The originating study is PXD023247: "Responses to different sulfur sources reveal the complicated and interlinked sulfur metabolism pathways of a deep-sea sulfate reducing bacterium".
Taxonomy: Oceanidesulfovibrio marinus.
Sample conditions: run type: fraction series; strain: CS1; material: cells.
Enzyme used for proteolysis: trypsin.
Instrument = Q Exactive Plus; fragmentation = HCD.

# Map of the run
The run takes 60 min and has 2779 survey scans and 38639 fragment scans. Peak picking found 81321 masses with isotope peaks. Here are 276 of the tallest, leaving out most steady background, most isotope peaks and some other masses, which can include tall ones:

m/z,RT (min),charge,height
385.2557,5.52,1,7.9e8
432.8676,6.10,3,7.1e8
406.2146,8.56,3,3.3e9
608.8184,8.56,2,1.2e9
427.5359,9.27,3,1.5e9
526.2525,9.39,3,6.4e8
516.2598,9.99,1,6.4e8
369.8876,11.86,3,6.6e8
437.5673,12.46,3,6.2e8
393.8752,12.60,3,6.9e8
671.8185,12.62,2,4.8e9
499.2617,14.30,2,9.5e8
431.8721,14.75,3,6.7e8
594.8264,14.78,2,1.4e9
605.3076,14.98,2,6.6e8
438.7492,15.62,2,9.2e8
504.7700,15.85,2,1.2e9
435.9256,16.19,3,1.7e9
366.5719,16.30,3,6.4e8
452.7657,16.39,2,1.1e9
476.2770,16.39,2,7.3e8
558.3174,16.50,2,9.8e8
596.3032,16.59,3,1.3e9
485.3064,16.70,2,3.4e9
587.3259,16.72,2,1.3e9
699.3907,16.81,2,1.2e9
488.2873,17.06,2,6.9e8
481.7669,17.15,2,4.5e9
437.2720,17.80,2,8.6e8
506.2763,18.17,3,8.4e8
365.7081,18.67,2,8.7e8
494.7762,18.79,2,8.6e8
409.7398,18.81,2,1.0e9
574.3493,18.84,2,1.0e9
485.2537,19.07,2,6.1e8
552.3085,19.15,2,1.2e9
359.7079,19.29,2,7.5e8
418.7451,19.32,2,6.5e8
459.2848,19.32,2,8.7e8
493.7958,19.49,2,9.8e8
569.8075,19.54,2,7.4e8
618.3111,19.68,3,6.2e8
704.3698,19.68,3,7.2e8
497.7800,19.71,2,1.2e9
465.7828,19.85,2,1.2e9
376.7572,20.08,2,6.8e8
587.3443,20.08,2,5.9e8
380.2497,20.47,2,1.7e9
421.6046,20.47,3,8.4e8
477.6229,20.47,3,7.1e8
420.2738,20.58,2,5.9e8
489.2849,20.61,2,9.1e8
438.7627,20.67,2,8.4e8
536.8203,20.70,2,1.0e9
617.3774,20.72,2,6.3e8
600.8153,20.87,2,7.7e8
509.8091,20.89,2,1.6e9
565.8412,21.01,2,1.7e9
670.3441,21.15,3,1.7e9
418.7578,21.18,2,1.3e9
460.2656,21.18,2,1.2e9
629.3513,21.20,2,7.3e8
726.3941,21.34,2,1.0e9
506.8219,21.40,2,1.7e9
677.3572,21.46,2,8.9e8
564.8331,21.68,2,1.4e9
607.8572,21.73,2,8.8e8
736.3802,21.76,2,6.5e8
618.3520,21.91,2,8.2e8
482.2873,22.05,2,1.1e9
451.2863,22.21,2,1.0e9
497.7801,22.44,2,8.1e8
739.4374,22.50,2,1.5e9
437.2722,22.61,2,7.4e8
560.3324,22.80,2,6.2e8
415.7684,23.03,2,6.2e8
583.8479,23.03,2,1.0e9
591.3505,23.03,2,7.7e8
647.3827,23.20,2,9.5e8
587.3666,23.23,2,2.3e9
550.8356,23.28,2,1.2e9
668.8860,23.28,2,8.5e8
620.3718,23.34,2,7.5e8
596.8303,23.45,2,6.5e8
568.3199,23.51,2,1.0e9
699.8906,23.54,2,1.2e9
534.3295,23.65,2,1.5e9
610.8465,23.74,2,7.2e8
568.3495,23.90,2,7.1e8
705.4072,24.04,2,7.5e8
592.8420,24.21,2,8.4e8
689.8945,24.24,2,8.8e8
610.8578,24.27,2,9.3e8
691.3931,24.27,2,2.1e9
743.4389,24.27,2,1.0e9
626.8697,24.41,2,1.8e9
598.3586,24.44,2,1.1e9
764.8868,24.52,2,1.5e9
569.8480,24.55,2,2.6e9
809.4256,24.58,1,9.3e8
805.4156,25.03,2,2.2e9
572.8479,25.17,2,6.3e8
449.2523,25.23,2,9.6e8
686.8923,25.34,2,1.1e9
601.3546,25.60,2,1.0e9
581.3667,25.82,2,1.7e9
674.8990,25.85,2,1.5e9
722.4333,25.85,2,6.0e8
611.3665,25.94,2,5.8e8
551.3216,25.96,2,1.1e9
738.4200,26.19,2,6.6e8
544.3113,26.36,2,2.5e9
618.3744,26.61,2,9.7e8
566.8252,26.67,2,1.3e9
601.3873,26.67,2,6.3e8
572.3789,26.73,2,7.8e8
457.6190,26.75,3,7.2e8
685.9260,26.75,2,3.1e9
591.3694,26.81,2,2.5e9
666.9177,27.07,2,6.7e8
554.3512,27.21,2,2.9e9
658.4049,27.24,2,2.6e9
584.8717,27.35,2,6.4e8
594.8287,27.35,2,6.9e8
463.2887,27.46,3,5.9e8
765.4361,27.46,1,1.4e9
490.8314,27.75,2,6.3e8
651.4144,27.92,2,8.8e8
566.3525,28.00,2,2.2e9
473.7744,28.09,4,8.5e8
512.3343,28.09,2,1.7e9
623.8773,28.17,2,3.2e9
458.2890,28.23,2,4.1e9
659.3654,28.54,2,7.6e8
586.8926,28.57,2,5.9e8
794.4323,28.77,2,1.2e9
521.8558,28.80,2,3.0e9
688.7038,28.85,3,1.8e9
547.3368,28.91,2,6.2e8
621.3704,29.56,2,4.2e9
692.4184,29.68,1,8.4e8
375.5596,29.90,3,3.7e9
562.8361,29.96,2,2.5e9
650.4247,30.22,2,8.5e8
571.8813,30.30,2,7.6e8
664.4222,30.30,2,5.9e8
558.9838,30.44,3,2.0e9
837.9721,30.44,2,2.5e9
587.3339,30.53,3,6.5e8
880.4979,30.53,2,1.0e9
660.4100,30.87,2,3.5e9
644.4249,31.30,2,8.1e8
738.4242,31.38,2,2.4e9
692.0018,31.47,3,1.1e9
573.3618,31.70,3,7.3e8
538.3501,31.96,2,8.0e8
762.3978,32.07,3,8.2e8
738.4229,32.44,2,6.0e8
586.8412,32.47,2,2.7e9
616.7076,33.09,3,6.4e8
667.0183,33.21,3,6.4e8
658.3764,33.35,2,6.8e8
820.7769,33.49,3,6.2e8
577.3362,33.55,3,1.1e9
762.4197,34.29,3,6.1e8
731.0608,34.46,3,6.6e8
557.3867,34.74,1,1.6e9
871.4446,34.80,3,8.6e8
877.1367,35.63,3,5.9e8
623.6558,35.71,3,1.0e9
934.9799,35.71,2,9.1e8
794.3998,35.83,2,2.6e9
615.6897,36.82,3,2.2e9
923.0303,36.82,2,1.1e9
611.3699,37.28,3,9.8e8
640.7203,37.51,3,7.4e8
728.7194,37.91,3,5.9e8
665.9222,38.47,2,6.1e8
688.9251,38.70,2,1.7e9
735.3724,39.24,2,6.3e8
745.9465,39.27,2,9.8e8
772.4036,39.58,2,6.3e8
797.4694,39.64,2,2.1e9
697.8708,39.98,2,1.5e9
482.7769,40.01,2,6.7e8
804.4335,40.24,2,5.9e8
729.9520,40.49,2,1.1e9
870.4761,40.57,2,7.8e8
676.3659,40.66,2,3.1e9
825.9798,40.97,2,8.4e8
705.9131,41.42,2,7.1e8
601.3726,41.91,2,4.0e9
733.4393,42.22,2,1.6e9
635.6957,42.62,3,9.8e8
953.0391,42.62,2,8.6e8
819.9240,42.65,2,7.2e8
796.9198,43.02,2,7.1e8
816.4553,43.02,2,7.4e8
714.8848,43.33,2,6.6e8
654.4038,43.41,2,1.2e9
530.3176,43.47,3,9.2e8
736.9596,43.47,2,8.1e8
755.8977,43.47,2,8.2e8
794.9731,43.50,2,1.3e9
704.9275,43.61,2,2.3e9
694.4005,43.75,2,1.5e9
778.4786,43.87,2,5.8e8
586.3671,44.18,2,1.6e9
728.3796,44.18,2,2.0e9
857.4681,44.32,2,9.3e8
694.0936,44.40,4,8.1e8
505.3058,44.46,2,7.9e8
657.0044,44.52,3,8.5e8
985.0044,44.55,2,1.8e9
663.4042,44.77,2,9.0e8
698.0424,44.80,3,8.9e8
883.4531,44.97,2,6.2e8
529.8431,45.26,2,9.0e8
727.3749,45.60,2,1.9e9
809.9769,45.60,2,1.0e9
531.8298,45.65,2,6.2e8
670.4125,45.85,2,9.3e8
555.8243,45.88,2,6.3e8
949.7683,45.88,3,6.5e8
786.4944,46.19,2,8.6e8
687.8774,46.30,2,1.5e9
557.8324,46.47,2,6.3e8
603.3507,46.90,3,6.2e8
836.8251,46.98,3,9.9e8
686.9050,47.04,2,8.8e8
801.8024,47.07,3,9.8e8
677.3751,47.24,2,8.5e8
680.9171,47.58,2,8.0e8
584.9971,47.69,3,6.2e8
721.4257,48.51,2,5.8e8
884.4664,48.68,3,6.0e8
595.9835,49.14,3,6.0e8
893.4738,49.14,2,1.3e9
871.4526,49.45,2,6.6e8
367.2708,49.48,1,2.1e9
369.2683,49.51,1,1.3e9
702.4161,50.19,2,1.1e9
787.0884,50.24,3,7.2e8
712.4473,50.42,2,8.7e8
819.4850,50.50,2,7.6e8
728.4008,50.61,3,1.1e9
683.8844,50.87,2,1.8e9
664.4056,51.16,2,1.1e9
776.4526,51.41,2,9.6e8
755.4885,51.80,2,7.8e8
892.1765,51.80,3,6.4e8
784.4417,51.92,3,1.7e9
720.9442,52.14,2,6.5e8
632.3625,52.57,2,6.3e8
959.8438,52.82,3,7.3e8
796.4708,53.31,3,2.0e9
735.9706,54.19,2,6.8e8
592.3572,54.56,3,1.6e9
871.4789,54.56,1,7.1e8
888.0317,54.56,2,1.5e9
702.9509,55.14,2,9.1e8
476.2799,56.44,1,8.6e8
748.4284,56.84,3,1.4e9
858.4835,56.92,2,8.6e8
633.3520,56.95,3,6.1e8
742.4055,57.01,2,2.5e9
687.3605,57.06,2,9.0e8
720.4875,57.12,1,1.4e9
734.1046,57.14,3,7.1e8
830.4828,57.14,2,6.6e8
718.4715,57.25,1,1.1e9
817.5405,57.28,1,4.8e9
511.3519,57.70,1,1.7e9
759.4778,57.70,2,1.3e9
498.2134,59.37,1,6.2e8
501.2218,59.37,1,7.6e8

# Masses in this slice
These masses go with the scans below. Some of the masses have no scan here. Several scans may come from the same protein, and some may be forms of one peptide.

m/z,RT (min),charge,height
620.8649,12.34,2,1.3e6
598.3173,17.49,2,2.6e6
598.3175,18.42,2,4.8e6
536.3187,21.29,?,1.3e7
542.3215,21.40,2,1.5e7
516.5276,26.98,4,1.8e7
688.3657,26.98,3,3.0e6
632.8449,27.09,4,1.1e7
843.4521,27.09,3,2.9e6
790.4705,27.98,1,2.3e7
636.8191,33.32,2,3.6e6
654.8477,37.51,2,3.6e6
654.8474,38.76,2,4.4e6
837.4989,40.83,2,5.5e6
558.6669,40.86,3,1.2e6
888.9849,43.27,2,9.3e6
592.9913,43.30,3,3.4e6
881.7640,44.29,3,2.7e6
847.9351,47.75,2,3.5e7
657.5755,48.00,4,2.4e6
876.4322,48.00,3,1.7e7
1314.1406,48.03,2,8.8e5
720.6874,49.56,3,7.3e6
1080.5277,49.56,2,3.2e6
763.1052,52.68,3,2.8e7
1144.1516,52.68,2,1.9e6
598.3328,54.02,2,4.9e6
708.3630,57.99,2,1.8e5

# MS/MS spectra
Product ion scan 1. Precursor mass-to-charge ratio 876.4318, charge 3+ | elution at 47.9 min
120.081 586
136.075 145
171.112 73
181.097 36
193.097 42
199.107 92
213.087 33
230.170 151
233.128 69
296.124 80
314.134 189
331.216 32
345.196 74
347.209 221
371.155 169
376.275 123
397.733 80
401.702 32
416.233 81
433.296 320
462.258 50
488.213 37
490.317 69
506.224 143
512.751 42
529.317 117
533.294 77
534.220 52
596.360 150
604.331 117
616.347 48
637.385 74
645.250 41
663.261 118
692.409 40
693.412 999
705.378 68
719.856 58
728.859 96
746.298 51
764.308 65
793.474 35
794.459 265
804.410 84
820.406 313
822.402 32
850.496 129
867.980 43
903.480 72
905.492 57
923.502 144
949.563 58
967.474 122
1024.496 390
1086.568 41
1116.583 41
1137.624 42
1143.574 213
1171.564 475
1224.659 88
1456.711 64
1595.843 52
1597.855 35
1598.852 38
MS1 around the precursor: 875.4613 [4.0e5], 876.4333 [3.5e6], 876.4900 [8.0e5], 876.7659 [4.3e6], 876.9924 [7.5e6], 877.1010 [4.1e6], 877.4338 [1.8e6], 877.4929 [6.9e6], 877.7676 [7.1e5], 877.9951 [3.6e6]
Identified fragments:
376.275 → y1
433.296 → y2
596.360 → y3
693.412 → y4
347.209 → y4++
794.459 → y5
397.733 → y5++
923.502 → y6
1086.568 → y7
1456.711 → y11
728.859 → y11++
331.216 → b1
462.258 → b2
533.294 → b3
604.331 → b4
705.378 → b5
820.406 → b6
967.474 → b7
1024.496 → b8
1171.564 → b9
905.492 → y6-H2O
719.856 → y11-H2O++
1143.574 → a9
171.112 → int PT-CO
181.097 → int PT-H2O
199.107 → int PT
296.124 → int PTD-H2O
314.134 → int PTD
371.155 → int PTDG
534.220 → int PTDGY
663.261 → int PTDGYE
120.081 → Imm-F
136.075 → Imm-Y
230.170 → whole tag
Peptide matches: {"[+229.1629]-TMAATDFGFPTDGYETPYGK[+229.1629]": 0.99}
Likely also present: [+229.1629]-DAISGMVGGVFGGK[+229.1629] [z=2] - b2 416.233, y3 490.317, b3 529.317, b4 616.347, y4 637.385, y6 793.474, b6 804.410, y7 850.496, b7 903.480, y8 949.563, b10 1116.583, y10 1137.624, y11 1224.659

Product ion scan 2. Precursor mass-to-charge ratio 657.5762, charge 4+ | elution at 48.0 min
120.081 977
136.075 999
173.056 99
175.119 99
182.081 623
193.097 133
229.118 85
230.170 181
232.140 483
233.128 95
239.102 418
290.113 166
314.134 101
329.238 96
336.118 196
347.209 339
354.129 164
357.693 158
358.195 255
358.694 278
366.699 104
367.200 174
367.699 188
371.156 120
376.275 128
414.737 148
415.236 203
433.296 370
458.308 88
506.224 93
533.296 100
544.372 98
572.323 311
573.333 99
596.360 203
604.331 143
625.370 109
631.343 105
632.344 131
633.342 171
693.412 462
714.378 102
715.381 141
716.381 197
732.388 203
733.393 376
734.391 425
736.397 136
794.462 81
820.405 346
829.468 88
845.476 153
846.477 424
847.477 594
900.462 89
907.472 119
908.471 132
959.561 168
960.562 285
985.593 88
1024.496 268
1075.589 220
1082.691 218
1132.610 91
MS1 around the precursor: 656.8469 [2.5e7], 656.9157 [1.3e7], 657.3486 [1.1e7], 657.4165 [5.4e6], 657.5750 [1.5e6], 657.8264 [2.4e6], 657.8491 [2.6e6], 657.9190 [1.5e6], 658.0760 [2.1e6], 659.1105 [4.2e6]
The same neutral mass as scan 1, at another charge and at about the same time. Shared peaks include scan 1's b6, b8, y1, y2, y3, y4, y4++ and y5.
Identified fragments:
376.275 → y1
433.296 → y2
596.360 → y3
693.412 → y4
347.209 → y4++
794.462 → y5
533.296 → b3
604.331 → b4
820.405 → b6
1024.496 → b8
314.134 → int PTD
336.118 → int DGY
371.156 → int PTDG
120.081 → Imm-F
136.075 → Imm-Y
230.170 → whole tag
Peptide matches: {"[+229.1629]-TMAATDFGFPTDGYETPYGK[+229.1629]": 0.90}

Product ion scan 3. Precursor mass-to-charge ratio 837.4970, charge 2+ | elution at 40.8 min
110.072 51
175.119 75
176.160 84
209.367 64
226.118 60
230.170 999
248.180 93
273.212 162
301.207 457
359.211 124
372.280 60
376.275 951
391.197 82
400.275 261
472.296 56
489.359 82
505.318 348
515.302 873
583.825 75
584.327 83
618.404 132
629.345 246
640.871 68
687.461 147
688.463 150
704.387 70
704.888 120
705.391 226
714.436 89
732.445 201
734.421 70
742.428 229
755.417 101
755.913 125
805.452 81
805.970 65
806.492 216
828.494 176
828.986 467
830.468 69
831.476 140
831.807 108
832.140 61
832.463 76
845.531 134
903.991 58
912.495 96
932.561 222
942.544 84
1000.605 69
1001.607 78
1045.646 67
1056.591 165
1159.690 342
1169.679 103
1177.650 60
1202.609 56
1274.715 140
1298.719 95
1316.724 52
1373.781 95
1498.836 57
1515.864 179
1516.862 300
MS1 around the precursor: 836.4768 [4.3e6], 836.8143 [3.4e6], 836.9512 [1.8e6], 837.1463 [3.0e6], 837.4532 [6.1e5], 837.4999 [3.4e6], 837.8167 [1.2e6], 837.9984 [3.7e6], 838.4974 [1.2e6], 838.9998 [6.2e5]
Identified fragments:
376.275 → y1
505.318 → y2
618.404 → y3
732.445 → y4
845.531 → y5
932.561 → y6
1045.646 → y7
1159.690 → y8
1274.715 → y9
1373.781 → y10
301.207 → b1
400.275 → b2
515.302 → b3
629.345 → b4
742.428 → b5
942.544 → b7
1056.591 → b8
1169.679 → b9
1298.719 → b10
714.436 → y4-H2O
273.212 → a1
372.280 → a2
828.494 → precursor-H2O++
828.986 → precursor-NH3++
230.170 → whole tag
Peptide matches: {"[+229.1629]-AVDNLSLNIEK[+229.1629]": 0.99}

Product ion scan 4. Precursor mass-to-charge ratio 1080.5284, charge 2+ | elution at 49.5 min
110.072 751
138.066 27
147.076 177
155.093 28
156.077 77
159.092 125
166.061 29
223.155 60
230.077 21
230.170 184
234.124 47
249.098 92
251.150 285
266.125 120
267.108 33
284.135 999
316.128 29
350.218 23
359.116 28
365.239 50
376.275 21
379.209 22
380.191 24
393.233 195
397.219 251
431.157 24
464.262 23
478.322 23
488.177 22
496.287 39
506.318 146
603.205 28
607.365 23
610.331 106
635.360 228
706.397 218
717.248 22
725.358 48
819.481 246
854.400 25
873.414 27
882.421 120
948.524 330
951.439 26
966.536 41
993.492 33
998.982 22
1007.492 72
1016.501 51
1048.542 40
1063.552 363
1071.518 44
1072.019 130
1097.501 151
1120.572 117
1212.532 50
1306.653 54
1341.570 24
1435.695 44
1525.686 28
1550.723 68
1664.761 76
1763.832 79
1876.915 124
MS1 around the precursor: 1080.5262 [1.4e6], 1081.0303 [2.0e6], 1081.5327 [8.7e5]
Identified fragments:
147.076 → y1
284.135 → y2
397.219 → y3
496.287 → y4
610.331 → y5
725.358 → y6
854.400 → y7
1097.501 → y9
1212.532 → y10
1341.570 → y11
1525.686 → y13
393.233 → b1
506.318 → b2
635.360 → b3
706.397 → b4
819.481 → b5
948.524 → b6
1063.552 → b7
1120.572 → b8
1306.653 → b9
1435.695 → b10
1550.723 → b11
1664.761 → b12
1763.832 → b13
1876.915 → b14
1007.492 → b15++
266.125 → y2-H2O
267.108 → y2-NH3
379.209 → y3-H2O
380.191 → y3-NH3
998.982 → b15-NH3++
365.239 → a1
478.322 → a2
607.365 → a3
1071.518 → precursor-H2O++
1072.019 → precursor-NH3++
223.155 → int LH-CO
230.077 → int DN
251.150 → int LH
316.128 → int WE
350.218 → int VLH
431.157 → int WED
464.262 → int NVLH
488.177 → int EN[+0.9840]GW
110.072 → Imm-H
159.092 → Imm-W
230.170 → whole tag
Peptide matches: {"[+229.1629]-YLEALEN[+0.9840]GWEDNVLHQ": 0.99}

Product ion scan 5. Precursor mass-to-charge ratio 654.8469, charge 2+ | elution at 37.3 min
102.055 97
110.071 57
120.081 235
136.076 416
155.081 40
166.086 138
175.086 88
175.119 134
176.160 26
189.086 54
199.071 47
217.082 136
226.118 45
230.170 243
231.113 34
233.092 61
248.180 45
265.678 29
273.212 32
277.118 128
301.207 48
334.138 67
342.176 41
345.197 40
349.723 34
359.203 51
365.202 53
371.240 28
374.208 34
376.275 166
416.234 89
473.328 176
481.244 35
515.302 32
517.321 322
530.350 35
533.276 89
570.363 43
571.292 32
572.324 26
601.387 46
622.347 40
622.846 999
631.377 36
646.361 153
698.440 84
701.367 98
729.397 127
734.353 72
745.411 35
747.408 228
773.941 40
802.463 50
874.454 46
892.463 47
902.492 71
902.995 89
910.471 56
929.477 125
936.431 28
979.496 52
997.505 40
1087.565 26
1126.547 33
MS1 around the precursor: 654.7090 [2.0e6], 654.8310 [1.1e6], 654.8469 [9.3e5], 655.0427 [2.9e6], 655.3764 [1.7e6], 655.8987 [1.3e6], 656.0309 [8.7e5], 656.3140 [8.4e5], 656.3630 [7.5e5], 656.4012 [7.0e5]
Identified fragments:
175.119 → y1
301.207 → b1
745.411 → b5
874.454 → b6
371.240 → y3-CH4SO
273.212 → a1
622.846 → precursor-CH4SO++
102.055 → Imm-E
230.170 → whole tag
Peptide matches: {"[+229.1629]-AEMLAELM[+15.9949]R": 0.90}
Likely also present: [+229.1629]-ADVGEIDFAVK[+229.1629]PSR [z=3] - y3 359.203, b2 416.234, b3 515.302, b4 572.324, b5 701.367, b7 929.477

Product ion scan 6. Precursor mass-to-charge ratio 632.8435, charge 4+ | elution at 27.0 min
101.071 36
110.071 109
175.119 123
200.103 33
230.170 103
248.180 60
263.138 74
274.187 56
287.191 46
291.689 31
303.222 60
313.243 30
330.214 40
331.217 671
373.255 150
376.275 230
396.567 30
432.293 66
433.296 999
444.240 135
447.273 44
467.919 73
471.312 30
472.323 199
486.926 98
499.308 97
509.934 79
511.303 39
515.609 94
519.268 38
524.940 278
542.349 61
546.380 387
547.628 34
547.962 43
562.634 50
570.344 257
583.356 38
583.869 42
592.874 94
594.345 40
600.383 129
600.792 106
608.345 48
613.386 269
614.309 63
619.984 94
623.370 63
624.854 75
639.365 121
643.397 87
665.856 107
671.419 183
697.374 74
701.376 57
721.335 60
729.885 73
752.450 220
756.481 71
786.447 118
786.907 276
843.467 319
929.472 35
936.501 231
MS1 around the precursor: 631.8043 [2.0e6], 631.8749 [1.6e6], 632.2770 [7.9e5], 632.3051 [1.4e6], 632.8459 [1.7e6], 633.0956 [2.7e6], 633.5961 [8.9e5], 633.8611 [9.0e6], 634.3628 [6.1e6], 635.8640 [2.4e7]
Identified fragments:
175.119 → y1
274.187 → y2
373.255 → y3
472.323 → y4
600.383 → y5
671.419 → y6
786.447 → y7
843.467 → y8
471.312 → b3
542.349 → b4
643.397 → b5
756.481 → b6
447.273 → b7++
511.303 → b8++
608.345 → b10++
665.856 → b11++
444.240 → b11+++
701.376 → b12++
467.919 → b12+++
729.885 → b13++
486.926 → b13+++
786.907 → b14++
524.940 → b14+++
562.634 → b15+++
929.472 → b17++
619.984 → b17+++
583.356 → y5-NH3
101.071 → Imm-Q
110.071 → Imm-H
230.170 → whole tag
Peptide matches: {"[+229.1629]-ALGATIHQGHDAGNLGDAQVVVR": 0.99}

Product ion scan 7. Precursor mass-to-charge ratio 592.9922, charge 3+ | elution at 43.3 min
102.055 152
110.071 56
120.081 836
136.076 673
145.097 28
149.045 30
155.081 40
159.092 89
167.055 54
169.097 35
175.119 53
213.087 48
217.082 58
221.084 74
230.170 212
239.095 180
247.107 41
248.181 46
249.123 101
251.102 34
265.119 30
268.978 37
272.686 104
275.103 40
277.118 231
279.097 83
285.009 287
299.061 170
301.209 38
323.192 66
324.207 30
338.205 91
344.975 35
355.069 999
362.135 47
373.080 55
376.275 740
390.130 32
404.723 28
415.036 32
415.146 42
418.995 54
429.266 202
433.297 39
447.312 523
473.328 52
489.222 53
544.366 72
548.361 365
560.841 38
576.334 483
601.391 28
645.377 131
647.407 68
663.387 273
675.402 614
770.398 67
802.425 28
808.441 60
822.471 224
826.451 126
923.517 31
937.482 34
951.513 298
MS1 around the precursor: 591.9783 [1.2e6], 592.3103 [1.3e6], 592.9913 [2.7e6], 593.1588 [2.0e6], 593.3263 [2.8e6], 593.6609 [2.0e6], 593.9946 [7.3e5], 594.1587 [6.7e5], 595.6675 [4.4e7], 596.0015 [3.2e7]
Identified fragments:
376.275 → y1
447.312 → y2
548.361 → y3
663.387 → y4
826.451 → y5
301.209 → b1
429.266 → b2
576.334 → b3
675.402 → b4
822.471 → b5
951.513 → b6
645.377 → y4-H2O
323.192 → y4-H2O++
808.441 → y5-H2O
404.723 → y5-H2O++
937.482 → y6-H2O
647.407 → a4
923.517 → a6
217.082 → int DT
249.123 → int FE-CO
251.102 → int YD-CO
277.118 → int FE
279.097 → int YD
102.055 → Imm-E
120.081 → Imm-F
136.076 → Imm-Y
230.170 → whole tag
Peptide matches: {"[+229.1629]-AQFVFEYDTAK[+229.1629]": 0.99}

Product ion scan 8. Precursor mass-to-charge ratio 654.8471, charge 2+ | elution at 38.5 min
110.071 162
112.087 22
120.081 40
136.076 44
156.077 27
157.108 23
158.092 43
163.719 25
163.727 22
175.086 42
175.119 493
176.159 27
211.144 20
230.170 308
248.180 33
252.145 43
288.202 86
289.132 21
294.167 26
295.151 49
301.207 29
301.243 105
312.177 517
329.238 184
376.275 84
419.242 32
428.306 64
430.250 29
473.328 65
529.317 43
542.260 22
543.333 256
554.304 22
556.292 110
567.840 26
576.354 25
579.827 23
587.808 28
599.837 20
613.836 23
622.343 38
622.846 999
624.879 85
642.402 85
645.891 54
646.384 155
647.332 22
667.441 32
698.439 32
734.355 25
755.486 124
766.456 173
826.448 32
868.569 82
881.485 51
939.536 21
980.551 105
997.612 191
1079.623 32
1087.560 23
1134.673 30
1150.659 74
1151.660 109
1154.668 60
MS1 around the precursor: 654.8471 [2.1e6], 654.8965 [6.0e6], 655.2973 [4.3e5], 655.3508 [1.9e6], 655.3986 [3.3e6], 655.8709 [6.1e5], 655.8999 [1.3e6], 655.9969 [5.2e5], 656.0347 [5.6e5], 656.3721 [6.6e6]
Identified fragments:
175.119 → y1
419.242 → y3
301.207 → b1
430.250 → b2
157.108 → y1-H2O
158.092 → y1-NH3
289.132 → y2-NH3
826.448 → b6-CH4SO
939.536 → b7-CH4SO
622.846 → precursor-CH4SO++
112.087 → Imm-R-NH3
230.170 → whole tag
Peptide matches: {"[+229.1629]-AEM[+15.9949]LAELMR": 0.85, "something else": 0.15}
Likely also present: [+229.1629]-VVDVLLEHR [z=2] - y2 312.177, b2 428.306, b3 543.333, y4 554.304, b4 642.402, b5 755.486, y6 766.456, b6 868.569, y7 881.485, y8 980.551, b7 997.612, b8 1134.673

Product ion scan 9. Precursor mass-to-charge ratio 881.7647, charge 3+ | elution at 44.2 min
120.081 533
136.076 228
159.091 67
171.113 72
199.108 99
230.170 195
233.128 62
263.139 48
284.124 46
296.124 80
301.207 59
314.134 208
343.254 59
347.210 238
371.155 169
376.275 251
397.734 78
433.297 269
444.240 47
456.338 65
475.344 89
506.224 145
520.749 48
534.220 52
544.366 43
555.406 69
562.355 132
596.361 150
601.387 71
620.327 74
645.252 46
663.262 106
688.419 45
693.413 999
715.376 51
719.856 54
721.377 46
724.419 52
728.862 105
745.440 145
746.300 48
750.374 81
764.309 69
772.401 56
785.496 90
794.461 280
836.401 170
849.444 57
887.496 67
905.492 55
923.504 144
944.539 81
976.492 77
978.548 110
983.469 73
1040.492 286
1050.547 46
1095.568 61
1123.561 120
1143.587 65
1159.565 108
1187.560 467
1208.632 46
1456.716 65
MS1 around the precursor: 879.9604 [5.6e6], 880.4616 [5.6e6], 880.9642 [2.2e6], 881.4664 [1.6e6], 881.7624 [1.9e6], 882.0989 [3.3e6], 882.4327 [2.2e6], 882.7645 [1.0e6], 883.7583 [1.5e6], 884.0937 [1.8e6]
Compared with scan 2, this peptide measures about 16.00 Da heavier. Recurring here: that scan's y1, y2, y3, y4, y4++ and y5. Shifted by that mass: that scan's b4 to 620.327, b6 to 836.401, b8 to 1040.492.
Identified fragments:
376.275 → y1
433.297 → y2
596.361 → y3
693.413 → y4
347.210 → y4++
794.461 → y5
397.734 → y5++
923.504 → y6
1143.587 → y8
1456.716 → y11
728.862 → y11++
620.327 → b4
721.377 → b5
836.401 → b6
983.469 → b7
1040.492 → b8
1187.560 → b9
905.492 → y6-H2O
719.856 → y11-H2O++
772.401 → b6-CH4SO
976.492 → b8-CH4SO
1123.561 → b9-CH4SO
1159.565 → a9
171.113 → int PT-CO
199.108 → int PT
296.124 → int PTD-H2O
314.134 → int PTD
371.155 → int PTDG
534.220 → int PTDGY
663.262 → int PTDGYE
120.081 → Imm-F
136.076 → Imm-Y
230.170 → whole tag
Peptide matches: {"[+229.1629]-TM[+15.9949]AATDFGFPTDGYETPYGK[+229.1629]": 0.99}

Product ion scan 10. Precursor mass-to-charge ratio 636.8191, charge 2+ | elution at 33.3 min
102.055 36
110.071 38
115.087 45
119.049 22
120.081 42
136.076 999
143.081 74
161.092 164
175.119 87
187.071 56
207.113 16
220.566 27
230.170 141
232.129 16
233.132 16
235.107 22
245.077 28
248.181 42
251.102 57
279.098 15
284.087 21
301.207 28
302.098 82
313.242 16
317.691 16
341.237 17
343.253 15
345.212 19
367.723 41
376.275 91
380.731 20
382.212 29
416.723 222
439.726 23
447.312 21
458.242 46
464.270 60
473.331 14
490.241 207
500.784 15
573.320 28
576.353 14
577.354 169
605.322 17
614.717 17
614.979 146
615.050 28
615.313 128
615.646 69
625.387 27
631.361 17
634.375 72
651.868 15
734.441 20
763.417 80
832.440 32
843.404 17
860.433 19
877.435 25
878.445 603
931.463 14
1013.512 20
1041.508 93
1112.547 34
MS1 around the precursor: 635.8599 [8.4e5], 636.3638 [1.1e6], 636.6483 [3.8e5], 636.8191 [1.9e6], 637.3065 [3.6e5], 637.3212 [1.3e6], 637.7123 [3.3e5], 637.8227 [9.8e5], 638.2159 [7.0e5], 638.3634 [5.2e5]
Identified fragments:
161.092 → y2
232.129 → y3
301.207 → b1
464.270 → b2
577.354 → b3
634.375 → b4
763.417 → b5
878.445 → b6
1041.508 → b7
1112.547 → b8
143.081 → y2-H2O
860.433 → b6-H2O
1013.512 → a7
187.071 → int GE
207.113 → int YA-CO
235.107 → int YA
245.077 → int ED
251.102 → int DY-CO
279.098 → int DY
284.087 → int GED-H2O
302.098 → int GED
102.055 → Imm-E
136.076 → Imm-Y
230.170 → whole tag
Peptide matches: {"[+229.1629]-AYLGEDYAAA": 0.99}

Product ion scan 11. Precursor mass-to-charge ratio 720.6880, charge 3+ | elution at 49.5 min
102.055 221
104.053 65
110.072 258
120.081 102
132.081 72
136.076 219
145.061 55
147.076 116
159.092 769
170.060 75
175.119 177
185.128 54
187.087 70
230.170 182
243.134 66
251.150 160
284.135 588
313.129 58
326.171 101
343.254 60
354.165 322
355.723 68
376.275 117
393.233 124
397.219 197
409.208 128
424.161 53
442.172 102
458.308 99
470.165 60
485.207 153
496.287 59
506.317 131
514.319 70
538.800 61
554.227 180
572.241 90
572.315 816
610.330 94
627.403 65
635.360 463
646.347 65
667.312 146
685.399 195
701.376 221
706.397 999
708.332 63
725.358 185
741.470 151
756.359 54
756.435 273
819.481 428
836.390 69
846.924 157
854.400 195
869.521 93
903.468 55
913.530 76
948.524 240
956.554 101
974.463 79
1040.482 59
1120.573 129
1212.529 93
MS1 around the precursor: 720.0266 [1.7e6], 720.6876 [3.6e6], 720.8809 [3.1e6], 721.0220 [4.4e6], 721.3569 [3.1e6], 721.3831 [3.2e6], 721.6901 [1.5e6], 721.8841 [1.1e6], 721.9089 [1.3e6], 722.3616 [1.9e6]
Same neutral mass as scan 4, at another charge and at about the same time. Shared peaks include that scan's y1, y2, y3, y4, y5, y6, y7 and y10.
Identified fragments:
147.076 → y1
284.135 → y2
397.219 → y3
496.287 → y4
610.330 → y5
725.358 → y6
854.400 → y7
1040.482 → y8
1212.529 → y10
393.233 → b1
506.317 → b2
635.360 → b3
706.397 → b4
819.481 → b5
948.524 → b6
1120.573 → b8
708.332 → y6-NH3
836.390 → y7-H2O
185.128 → int AL
243.134 → int LE
251.150 → int LH
102.055 → Imm-E
110.072 → Imm-H
136.076 → Imm-Y
159.092 → Imm-W
230.170 → whole tag
Peptide matches: {"[+229.1629]-YLEALEN[+0.9840]GWEDNVLHQ": 0.95}

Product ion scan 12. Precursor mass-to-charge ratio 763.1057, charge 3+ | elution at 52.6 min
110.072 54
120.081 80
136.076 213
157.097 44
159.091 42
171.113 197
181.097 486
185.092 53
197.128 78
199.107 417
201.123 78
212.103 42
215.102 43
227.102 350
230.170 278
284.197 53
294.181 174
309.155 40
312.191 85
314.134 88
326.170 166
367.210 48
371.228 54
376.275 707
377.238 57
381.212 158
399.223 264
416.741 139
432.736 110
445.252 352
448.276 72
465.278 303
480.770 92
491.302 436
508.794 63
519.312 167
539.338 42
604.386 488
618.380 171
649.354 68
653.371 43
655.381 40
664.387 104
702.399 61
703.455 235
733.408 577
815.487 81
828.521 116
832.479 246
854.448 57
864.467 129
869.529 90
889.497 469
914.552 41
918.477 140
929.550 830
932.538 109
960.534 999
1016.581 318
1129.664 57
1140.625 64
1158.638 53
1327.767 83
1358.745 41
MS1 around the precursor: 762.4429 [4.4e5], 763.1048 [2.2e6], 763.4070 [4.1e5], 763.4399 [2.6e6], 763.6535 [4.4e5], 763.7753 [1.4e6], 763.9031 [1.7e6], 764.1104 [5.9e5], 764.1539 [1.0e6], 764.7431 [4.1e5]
Identified fragments:
376.275 → y1
491.302 → y2
604.386 → y3
703.455 → y4
929.550 → y6
465.278 → y6++
1016.581 → y7
508.794 → y7++
1129.664 → y8
1327.767 → y10
664.387 → y10++
377.238 → b1
448.276 → b2
519.312 → b3
618.380 → b4
733.408 → b5
832.479 → b6
889.497 → b7
960.534 → b8
1158.638 → b10
1358.745 → b12
294.181 → y3-NH3++
655.381 → y10-H2O++
1140.625 → b10-H2O
932.538 → a8
157.097 → int VG
171.113 → int AV
181.097 → int PT-H2O
185.092 → int SP
199.107 → int PT
201.123 → int LS
215.102 → int VD
227.102 → int PE
312.191 → int PTL
314.134 → int SPE
326.170 → int PEV
399.223 → int PTLS
120.081 → Imm-F
230.170 → whole tag
Peptide matches: {"[+229.1629]-FAAVDVGAPTLSPEVLDK[+229.1629]": 0.99}

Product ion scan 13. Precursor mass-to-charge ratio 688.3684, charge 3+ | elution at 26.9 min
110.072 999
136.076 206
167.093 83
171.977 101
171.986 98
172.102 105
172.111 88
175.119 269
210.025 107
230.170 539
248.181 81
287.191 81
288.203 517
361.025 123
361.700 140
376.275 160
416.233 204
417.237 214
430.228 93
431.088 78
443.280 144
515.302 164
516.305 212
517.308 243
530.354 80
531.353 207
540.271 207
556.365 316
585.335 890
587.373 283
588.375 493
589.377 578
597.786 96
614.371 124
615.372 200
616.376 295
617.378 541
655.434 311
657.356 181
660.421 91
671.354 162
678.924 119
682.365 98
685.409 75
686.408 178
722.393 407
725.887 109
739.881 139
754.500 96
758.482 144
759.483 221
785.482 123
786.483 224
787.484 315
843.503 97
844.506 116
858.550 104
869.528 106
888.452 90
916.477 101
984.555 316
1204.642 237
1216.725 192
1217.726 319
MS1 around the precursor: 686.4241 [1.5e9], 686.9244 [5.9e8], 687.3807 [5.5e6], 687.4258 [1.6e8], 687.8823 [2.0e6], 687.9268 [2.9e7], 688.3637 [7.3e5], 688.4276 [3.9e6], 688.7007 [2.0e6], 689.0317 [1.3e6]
Identified fragments:
175.119 → y1
288.203 → y2
585.335 → y5
722.393 → y6
361.700 → y6++
430.228 → y7++
916.477 → y8
540.271 → y9++
597.786 → y10++
287.191 → b1
443.280 → b3
556.365 → b4
655.434 → b5
754.500 → b6
869.528 → b7
984.555 → b8
1204.642 → b10
671.354 → b11++
739.881 → b12++
888.452 → b15++
682.365 → precursor-H2O+++
110.072 → Imm-H
136.076 → Imm-Y
230.170 → whole tag
Peptide matches: {"[+229.1629]-GGVLVVDDYGHHPAEIR": 0.99}

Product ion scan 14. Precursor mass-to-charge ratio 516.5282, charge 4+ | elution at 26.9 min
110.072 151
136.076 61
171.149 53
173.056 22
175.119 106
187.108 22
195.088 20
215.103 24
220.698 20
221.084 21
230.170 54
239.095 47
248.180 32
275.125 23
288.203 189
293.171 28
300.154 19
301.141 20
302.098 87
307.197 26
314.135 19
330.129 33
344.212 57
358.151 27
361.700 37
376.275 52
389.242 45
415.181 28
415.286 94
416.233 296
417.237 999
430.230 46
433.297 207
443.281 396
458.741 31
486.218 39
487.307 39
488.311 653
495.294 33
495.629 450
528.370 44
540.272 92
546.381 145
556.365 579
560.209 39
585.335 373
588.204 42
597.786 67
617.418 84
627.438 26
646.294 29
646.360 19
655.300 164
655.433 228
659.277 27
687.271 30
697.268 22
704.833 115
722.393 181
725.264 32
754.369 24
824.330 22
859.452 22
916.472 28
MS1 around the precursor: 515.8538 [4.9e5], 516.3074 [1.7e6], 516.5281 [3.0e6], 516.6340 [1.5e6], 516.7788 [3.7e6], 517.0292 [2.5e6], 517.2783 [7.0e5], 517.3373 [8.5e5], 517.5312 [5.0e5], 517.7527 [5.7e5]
Same neutral mass as scan 13, in a different charge state and at about the same time. The peaks in common include scan 13's y2, y5, y6, y6++, y7++, y8, y9++ and y10++.
Identified fragments:
175.119 → y1
288.203 → y2
585.335 → y5
293.171 → y5++
722.393 → y6
361.700 → y6++
859.452 → y7
430.230 → y7++
916.472 → y8
458.741 → y8++
540.272 → y9++
597.786 → y10++
655.300 → y11++
704.833 → y12++
754.369 → y13++
344.212 → b2
443.281 → b3
556.365 → b4
655.433 → b5
646.294 → y11-H2O++
415.286 → a3
528.370 → a4
627.438 → a5
187.108 → int VD-CO
195.088 → int GH
215.103 → int VD
275.125 → int HH
330.129 → int VDD
358.151 → int YGH
110.072 → Imm-H
136.076 → Imm-Y
230.170 → whole tag
Peptide matches: {"[+229.1629]-GGVLVVDDYGHHPAEIR": 0.99}

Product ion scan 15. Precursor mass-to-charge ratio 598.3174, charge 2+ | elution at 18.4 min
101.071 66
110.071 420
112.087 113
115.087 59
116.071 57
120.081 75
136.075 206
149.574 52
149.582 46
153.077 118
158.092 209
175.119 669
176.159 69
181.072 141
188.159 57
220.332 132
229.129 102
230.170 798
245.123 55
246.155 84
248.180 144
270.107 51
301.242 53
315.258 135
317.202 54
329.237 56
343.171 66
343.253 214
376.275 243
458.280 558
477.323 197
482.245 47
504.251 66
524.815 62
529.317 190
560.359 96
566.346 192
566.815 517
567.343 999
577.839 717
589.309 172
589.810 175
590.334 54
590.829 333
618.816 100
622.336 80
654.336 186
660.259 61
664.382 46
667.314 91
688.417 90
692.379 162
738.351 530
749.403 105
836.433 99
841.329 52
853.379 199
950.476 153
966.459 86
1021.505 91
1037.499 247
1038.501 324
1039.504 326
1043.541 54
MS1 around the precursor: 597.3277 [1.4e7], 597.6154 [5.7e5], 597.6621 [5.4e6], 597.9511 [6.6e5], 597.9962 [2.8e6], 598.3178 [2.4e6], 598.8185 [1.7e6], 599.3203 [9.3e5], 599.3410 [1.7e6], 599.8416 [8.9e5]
Identified fragments:
175.119 → y1
246.155 → y2
504.251 → y5
667.314 → y6
738.351 → y7
853.379 → y8
343.253 → b1
458.280 → b2
529.317 → b3
692.379 → b4
749.403 → b5
836.433 → b6
950.476 → b7
1021.505 → b8
158.092 → y1-NH3
229.129 → y2-NH3
343.171 → y3-NH3
315.258 → a1
664.382 → a4
589.309 → precursor-H2O++
112.087 → Imm-R-NH3
136.075 → Imm-Y
230.170 → whole tag
589.810 → precursor-H2O++ iso1
Peptide matches: {"[+229.1629]-LN[+0.9840]AYGSNAR": 0.99}

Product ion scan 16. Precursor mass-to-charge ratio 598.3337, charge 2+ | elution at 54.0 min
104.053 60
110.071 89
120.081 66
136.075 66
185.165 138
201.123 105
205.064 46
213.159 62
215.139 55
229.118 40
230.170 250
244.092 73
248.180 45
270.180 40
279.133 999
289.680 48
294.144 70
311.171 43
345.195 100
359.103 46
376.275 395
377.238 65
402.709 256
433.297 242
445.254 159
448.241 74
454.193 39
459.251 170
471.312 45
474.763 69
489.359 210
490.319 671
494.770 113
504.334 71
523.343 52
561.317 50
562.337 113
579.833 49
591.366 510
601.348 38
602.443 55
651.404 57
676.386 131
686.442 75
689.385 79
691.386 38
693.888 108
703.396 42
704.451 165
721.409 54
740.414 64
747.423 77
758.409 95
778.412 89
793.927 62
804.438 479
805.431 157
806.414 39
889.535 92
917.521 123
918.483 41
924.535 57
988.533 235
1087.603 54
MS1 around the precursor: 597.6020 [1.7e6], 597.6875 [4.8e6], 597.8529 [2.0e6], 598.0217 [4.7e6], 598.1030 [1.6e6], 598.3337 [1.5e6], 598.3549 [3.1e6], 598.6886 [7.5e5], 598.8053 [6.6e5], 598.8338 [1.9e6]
Identified fragments:
279.133 → y2
377.238 → b1
490.319 → b2
676.386 → b4
747.423 → b5
804.438 → b6
917.521 → b7
889.535 → a7
244.092 → int DAG
120.081 → Imm-F
136.075 → Imm-Y
230.170 → whole tag
Peptide matches: {"[+229.1629]-FLADAGIPY": 0.98}

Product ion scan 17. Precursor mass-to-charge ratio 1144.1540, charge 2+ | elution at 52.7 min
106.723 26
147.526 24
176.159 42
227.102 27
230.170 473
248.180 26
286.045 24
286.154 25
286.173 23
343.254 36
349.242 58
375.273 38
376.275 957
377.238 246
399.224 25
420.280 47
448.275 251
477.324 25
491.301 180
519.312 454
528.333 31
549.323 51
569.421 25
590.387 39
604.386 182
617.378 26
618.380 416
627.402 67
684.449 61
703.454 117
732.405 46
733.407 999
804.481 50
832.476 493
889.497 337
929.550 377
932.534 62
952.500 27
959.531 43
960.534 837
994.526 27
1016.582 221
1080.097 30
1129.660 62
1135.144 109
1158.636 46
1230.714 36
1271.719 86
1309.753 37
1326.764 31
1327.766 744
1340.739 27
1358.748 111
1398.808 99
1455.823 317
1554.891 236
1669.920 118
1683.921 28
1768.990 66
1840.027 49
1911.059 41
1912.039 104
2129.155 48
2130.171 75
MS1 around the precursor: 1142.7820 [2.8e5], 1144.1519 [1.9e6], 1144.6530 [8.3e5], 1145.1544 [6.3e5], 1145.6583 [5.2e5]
Same neutral mass as scan 12, at another charge and at about the same time. The peaks in common include that scan's y1, y2, y3, y4, y6, y7, y8 and y10.
Identified fragments:
376.275 → y1
491.301 → y2
604.386 → y3
703.454 → y4
929.550 → y6
1016.582 → y7
1129.660 → y8
1230.714 → y9
1327.766 → y10
1398.808 → y11
1554.891 → y13
1669.920 → y14
1768.990 → y15
1840.027 → y16
1911.059 → y17
377.238 → b1
448.275 → b2
519.312 → b3
618.380 → b4
733.407 → b5
832.476 → b6
889.497 → b7
960.534 → b8
1158.636 → b10
1271.719 → b11
1358.748 → b12
1683.921 → b15
1912.039 → b17
1309.753 → y10-H2O
1340.739 → b12-H2O
349.242 → a1
420.280 → a2
590.387 → a4
804.481 → a6
932.534 → a8
1135.144 → precursor-H2O++
227.102 → int PE
399.224 → int PTLS
230.170 → whole tag
Peptide matches: {"[+229.1629]-FAAVDVGAPTLSPEVLDK[+229.1629]": 0.99}

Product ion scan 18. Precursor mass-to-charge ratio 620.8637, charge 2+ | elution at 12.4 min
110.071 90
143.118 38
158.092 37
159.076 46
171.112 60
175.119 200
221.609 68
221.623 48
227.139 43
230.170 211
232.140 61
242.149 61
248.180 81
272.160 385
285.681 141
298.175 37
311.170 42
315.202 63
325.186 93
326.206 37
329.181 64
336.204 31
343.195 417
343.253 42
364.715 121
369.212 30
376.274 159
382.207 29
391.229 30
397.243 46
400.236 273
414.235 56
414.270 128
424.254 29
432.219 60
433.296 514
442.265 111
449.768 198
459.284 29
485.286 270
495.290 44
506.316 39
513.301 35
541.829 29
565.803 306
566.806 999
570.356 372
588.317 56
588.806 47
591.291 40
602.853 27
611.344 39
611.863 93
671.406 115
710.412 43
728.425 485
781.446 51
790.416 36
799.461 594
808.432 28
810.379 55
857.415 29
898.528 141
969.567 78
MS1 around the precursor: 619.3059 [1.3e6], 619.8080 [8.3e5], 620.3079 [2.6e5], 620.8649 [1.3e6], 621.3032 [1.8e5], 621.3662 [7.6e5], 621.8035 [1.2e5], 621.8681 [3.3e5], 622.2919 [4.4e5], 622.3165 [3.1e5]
Identified fragments:
376.274 → y1
433.296 → y2
570.356 → y3
671.406 → y4
728.425 → y5
364.715 → y5++
799.461 → y6
400.236 → y6++
898.528 → y7
449.768 → y7++
969.567 → y8
485.286 → y8++
541.829 → y9++
159.076 → b2
272.160 → b3
343.195 → b4
442.265 → b5
513.301 → b6
808.432 → b9
710.412 → y5-H2O
781.446 → y6-H2O
391.229 → y6-H2O++
325.186 → b4-H2O
424.254 → b5-H2O
495.290 → b6-H2O
790.416 → b9-H2O
315.202 → a4
414.270 → a5
611.863 → precursor-H2O++
143.118 → int GI-CO
171.112 → int GI
242.149 → int GIA
329.181 → int VAGT
110.071 → Imm-H
230.170 → whole tag
Peptide matches: {"TGIAVAGTHGK[+229.1629]": 0.99}

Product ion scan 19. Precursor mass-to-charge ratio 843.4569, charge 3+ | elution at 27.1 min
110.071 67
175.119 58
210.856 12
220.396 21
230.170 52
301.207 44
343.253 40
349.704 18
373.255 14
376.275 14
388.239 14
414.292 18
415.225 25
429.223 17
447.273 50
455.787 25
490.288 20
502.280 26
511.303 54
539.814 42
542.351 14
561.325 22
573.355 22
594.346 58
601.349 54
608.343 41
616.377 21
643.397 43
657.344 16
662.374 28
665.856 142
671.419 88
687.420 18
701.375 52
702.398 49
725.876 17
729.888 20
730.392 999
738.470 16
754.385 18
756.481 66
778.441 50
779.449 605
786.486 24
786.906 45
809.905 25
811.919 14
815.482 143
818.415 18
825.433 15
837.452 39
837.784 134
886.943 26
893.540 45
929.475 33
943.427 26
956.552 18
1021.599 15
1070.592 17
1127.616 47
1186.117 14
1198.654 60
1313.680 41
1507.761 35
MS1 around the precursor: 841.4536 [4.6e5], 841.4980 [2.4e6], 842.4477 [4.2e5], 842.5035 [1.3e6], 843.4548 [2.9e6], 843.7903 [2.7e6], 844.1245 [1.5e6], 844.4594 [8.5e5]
Same neutral mass as scan 6, at another charge and at about the same time. Shared peaks include that scan's b11++, b12++, b13++, b14++, b17++, y1, y3 and y6.
Identified fragments:
175.119 → y1
373.255 → y3
671.419 → y6
956.552 → y9
1070.592 → y10
1127.616 → y11
1198.654 → y12
1313.680 → y13
657.344 → y13++
725.876 → y14++
1507.761 → y15
754.385 → y15++
818.415 → y16++
886.943 → y17++
301.207 → b1
414.292 → b2
542.351 → b4
643.397 → b5
756.481 → b6
893.540 → b7
447.273 → b7++
1021.599 → b8
511.303 → b8++
539.814 → b9++
608.343 → b10++
665.856 → b11++
701.375 → b12++
729.888 → b13++
786.906 → b14++
929.475 → b17++
809.905 → y16-NH3++
738.470 → b6-H2O
837.452 → precursor-H2O+++
837.784 → precursor-NH3+++
110.071 → Imm-H
230.170 → whole tag
Peptide matches: {"[+229.1629]-ALGATIHQGHDAGNLGDAQVVVR": 0.99}

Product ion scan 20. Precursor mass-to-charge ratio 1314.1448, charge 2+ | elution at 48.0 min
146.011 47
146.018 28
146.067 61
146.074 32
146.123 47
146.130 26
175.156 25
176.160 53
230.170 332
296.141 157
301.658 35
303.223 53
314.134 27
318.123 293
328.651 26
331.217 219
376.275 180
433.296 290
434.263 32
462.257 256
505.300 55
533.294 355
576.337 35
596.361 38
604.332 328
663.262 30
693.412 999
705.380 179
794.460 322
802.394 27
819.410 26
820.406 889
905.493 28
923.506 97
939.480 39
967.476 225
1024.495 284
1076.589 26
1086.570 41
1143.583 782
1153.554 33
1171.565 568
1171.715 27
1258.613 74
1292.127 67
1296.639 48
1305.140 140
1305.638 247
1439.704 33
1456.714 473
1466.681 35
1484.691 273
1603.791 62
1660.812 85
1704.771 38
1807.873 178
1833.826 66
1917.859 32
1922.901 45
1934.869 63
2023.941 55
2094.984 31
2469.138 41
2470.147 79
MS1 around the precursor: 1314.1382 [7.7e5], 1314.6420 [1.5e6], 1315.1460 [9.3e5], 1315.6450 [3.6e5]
Same neutral mass as scan 2, at another charge and at about the same time. The peaks in common include scan 2's b4, b6, b8, y1, y2, y3, y4 and y5.
Identified fragments:
376.275 → y1
433.296 → y2
596.361 → y3
693.412 → y4
794.460 → y5
923.506 → y6
1086.570 → y7
1143.583 → y8
1258.613 → y9
1456.714 → y11
1603.791 → y12
802.394 → y12++
1660.812 → y13
1807.873 → y14
1922.901 → y15
2023.941 → y16
2094.984 → y17
331.217 → b1
462.257 → b2
533.294 → b3
604.332 → b4
705.380 → b5
820.406 → b6
967.476 → b7
1024.495 → b8
1171.565 → b9
1484.691 → b12
1704.771 → b14
1833.826 → b15
1934.869 → b16
905.493 → y6-H2O
1153.554 → b9-H2O
1466.681 → b12-H2O
303.223 → a1
434.263 → a2
505.300 → a3
576.337 → a4
939.480 → a7
1305.140 → precursor-H2O++
1305.638 → precursor-NH3++
314.134 → int PTD
663.262 → int PTDGYE
230.170 → whole tag
Peptide matches: {"[+229.1629]-TMAATDFGFPTDGYETPYGK[+229.1629]": 0.99}

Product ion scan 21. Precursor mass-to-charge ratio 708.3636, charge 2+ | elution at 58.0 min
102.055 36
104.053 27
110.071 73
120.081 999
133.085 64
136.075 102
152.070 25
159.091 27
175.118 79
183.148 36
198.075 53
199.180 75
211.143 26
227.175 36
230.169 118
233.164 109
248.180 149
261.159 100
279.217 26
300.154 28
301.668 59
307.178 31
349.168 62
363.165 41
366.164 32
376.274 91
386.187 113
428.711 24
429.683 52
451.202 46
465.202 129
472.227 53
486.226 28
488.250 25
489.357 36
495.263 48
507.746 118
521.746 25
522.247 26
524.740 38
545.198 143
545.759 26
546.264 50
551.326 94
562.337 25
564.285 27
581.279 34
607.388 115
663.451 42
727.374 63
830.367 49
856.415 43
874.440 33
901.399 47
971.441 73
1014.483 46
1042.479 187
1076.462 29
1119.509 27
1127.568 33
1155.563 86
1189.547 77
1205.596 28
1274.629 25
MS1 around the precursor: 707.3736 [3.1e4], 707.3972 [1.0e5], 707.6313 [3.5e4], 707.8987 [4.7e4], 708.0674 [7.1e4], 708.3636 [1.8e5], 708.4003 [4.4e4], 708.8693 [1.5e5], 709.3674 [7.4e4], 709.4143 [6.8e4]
Identified fragments: no assignments
Peptide matches: no reliable match

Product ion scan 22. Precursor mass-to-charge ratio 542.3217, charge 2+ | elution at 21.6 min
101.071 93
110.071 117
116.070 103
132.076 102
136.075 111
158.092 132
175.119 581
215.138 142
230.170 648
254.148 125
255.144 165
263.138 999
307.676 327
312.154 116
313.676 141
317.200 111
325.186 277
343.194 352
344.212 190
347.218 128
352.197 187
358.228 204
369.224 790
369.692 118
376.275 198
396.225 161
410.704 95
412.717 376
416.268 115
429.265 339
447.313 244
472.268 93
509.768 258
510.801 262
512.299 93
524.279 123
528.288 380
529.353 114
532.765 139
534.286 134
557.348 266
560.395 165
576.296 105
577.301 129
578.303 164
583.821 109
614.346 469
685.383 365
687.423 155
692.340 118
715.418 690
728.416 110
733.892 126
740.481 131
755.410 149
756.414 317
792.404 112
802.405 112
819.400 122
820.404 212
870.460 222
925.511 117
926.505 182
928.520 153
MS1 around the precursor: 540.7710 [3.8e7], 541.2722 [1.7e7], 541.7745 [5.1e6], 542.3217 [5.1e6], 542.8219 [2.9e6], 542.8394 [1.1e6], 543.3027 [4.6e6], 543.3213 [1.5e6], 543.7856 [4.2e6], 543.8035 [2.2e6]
Identified fragments:
175.119 → y1
369.224 → y3
317.200 → b1
416.268 → b2
529.353 → b3
715.418 → b5
158.092 → y1-NH3
255.144 → y2-NH3
352.197 → y3-NH3
687.423 → a5
230.170 → whole tag
Peptide matches: {"[+229.1629]-SVLGEPPR": 0.95}

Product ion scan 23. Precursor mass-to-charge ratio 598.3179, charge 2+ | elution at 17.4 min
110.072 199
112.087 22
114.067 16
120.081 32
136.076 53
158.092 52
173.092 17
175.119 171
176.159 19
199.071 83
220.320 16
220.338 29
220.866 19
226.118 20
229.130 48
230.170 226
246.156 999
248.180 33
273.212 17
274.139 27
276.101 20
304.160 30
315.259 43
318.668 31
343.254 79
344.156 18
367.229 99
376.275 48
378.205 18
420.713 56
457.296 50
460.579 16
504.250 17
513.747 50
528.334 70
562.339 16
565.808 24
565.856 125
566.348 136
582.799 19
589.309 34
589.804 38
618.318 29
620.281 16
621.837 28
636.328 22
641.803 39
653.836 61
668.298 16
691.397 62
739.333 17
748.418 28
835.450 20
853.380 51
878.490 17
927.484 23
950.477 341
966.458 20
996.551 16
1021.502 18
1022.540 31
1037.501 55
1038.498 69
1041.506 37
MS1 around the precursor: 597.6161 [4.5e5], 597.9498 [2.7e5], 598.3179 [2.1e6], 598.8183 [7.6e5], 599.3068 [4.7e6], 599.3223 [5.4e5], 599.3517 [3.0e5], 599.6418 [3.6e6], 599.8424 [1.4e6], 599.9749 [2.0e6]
The same precursor as scan 15. A modification may sit on another residue here, which would move the fragments between the two sites. Shared peaks include that scan's b1, b7, y1, y2 and y8.
Identified fragments:
175.119 → y1
246.156 → y2
668.298 → y6
739.333 → y7
853.380 → y8
343.254 → b1
457.296 → b2
528.334 → b3
691.397 → b4
748.418 → b5
835.450 → b6
950.477 → b7
158.092 → y1-NH3
229.130 → y2-NH3
344.156 → y3-NH3
315.259 → a1
589.309 → precursor-H2O++
589.804 → precursor-NH3++
112.087 → Imm-R-NH3
136.076 → Imm-Y
230.170 → whole tag
Peptide matches: {"[+229.1629]-LNAYGSN[+0.9840]AR": 0.99}

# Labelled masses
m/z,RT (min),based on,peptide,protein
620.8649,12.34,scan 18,TGIAVAGTHGK[+229.1629],murC
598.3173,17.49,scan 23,[+229.1629]-LNAYGSN[+0.9840]AR,murC
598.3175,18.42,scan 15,[+229.1629]-LN[+0.9840]AYGSNAR,murC
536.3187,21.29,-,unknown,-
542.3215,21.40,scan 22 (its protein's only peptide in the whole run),[+229.1629]-SVLGEPPR,DNA polymerase III subunit delta (A0ABX6NI58) (rests on one peptide)
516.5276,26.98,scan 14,[+229.1629]-GGVLVVDDYGHHPAEIR,murC
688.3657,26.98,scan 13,[+229.1629]-GGVLVVDDYGHHPAEIR,murC
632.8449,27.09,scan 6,[+229.1629]-ALGATIHQGHDAGNLGDAQVVVR,murC
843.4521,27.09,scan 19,[+229.1629]-ALGATIHQGHDAGNLGDAQVVVR,murC
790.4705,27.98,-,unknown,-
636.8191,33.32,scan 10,[+229.1629]-AYLGEDYAAA,ABC transporter ATP-binding protein (A0A6P1ZBS9)
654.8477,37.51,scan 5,[+229.1629]-AEMLAELM[+15.9949]R,murC
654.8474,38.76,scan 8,[+229.1629]-AEM[+15.9949]LAELMR,murC
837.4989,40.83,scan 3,[+229.1629]-AVDNLSLNIEK[+229.1629],ABC transporter ATP-binding protein (A0A6P1ZBS9)
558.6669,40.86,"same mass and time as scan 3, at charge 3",[+229.1629]-AVDNLSLNIEK[+229.1629],ABC transporter ATP-binding protein (A0A6P1ZBS9)
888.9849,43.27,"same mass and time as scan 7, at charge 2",[+229.1629]-AQFVFEYDTAK[+229.1629],ABC transporter substrate-binding protein (A0ABX6NB33)
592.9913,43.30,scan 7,[+229.1629]-AQFVFEYDTAK[+229.1629],ABC transporter substrate-binding protein (A0ABX6NB33)
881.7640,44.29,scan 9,[+229.1629]-TM[+15.9949]AATDFGFPTDGYETPYGK[+229.1629],ABC transporter substrate-binding protein (A0ABX6NB33)
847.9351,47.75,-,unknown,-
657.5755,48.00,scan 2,[+229.1629]-TMAATDFGFPTDGYETPYGK[+229.1629],ABC transporter substrate-binding protein (A0ABX6NB33)
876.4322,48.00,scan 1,[+229.1629]-TMAATDFGFPTDGYETPYGK[+229.1629],ABC transporter substrate-binding protein (A0ABX6NB33)
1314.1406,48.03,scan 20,[+229.1629]-TMAATDFGFPTDGYETPYGK[+229.1629],ABC transporter substrate-binding protein (A0ABX6NB33)
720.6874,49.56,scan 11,[+229.1629]-YLEALEN[+0.9840]GWEDNVLHQ,ABC transporter substrate-binding protein (A0ABX6NB33)
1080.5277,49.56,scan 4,[+229.1629]-YLEALEN[+0.9840]GWEDNVLHQ,ABC transporter substrate-binding protein (A0ABX6NB33)
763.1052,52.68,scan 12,[+229.1629]-FAAVDVGAPTLSPEVLDK[+229.1629],ABC transporter substrate-binding protein (A0ABX6NB33)
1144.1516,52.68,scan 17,[+229.1629]-FAAVDVGAPTLSPEVLDK[+229.1629],ABC transporter substrate-binding protein (A0ABX6NB33)
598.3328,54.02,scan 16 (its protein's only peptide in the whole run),[+229.1629]-FLADAGIPY,HAD-IIA family hydrolase (A0ABX6NJ20) (rests on one peptide)
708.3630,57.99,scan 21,unknown,-

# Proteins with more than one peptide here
- Scans 1, 2, 4, 7, 9, 11, 12, 17 and 20: 4 peptides of ABC transporter substrate-binding protein (E8L03_02155, A0ABX6NB33). These scans cover residues 188-218, 411-428 and 438-453 of its 453 residues.
- Scans 3 and 10: 2 peptides of ABC transporter ATP-binding protein (DQK91_17990, A0A6P1ZBS9). These scans cover residues 18-28 and 232-241 of its 241 residues.
- Scans 5, 6, 8, 13, 14, 15, 18, 19 and 23: 5 peptides of UDP-N-acetylmuramate--L-alanine ligase (murC, A0ABX6NFP6). These scans cover residues 49-71, 96-104, 107-117, 143-151 and 320-336 of its 454 residues.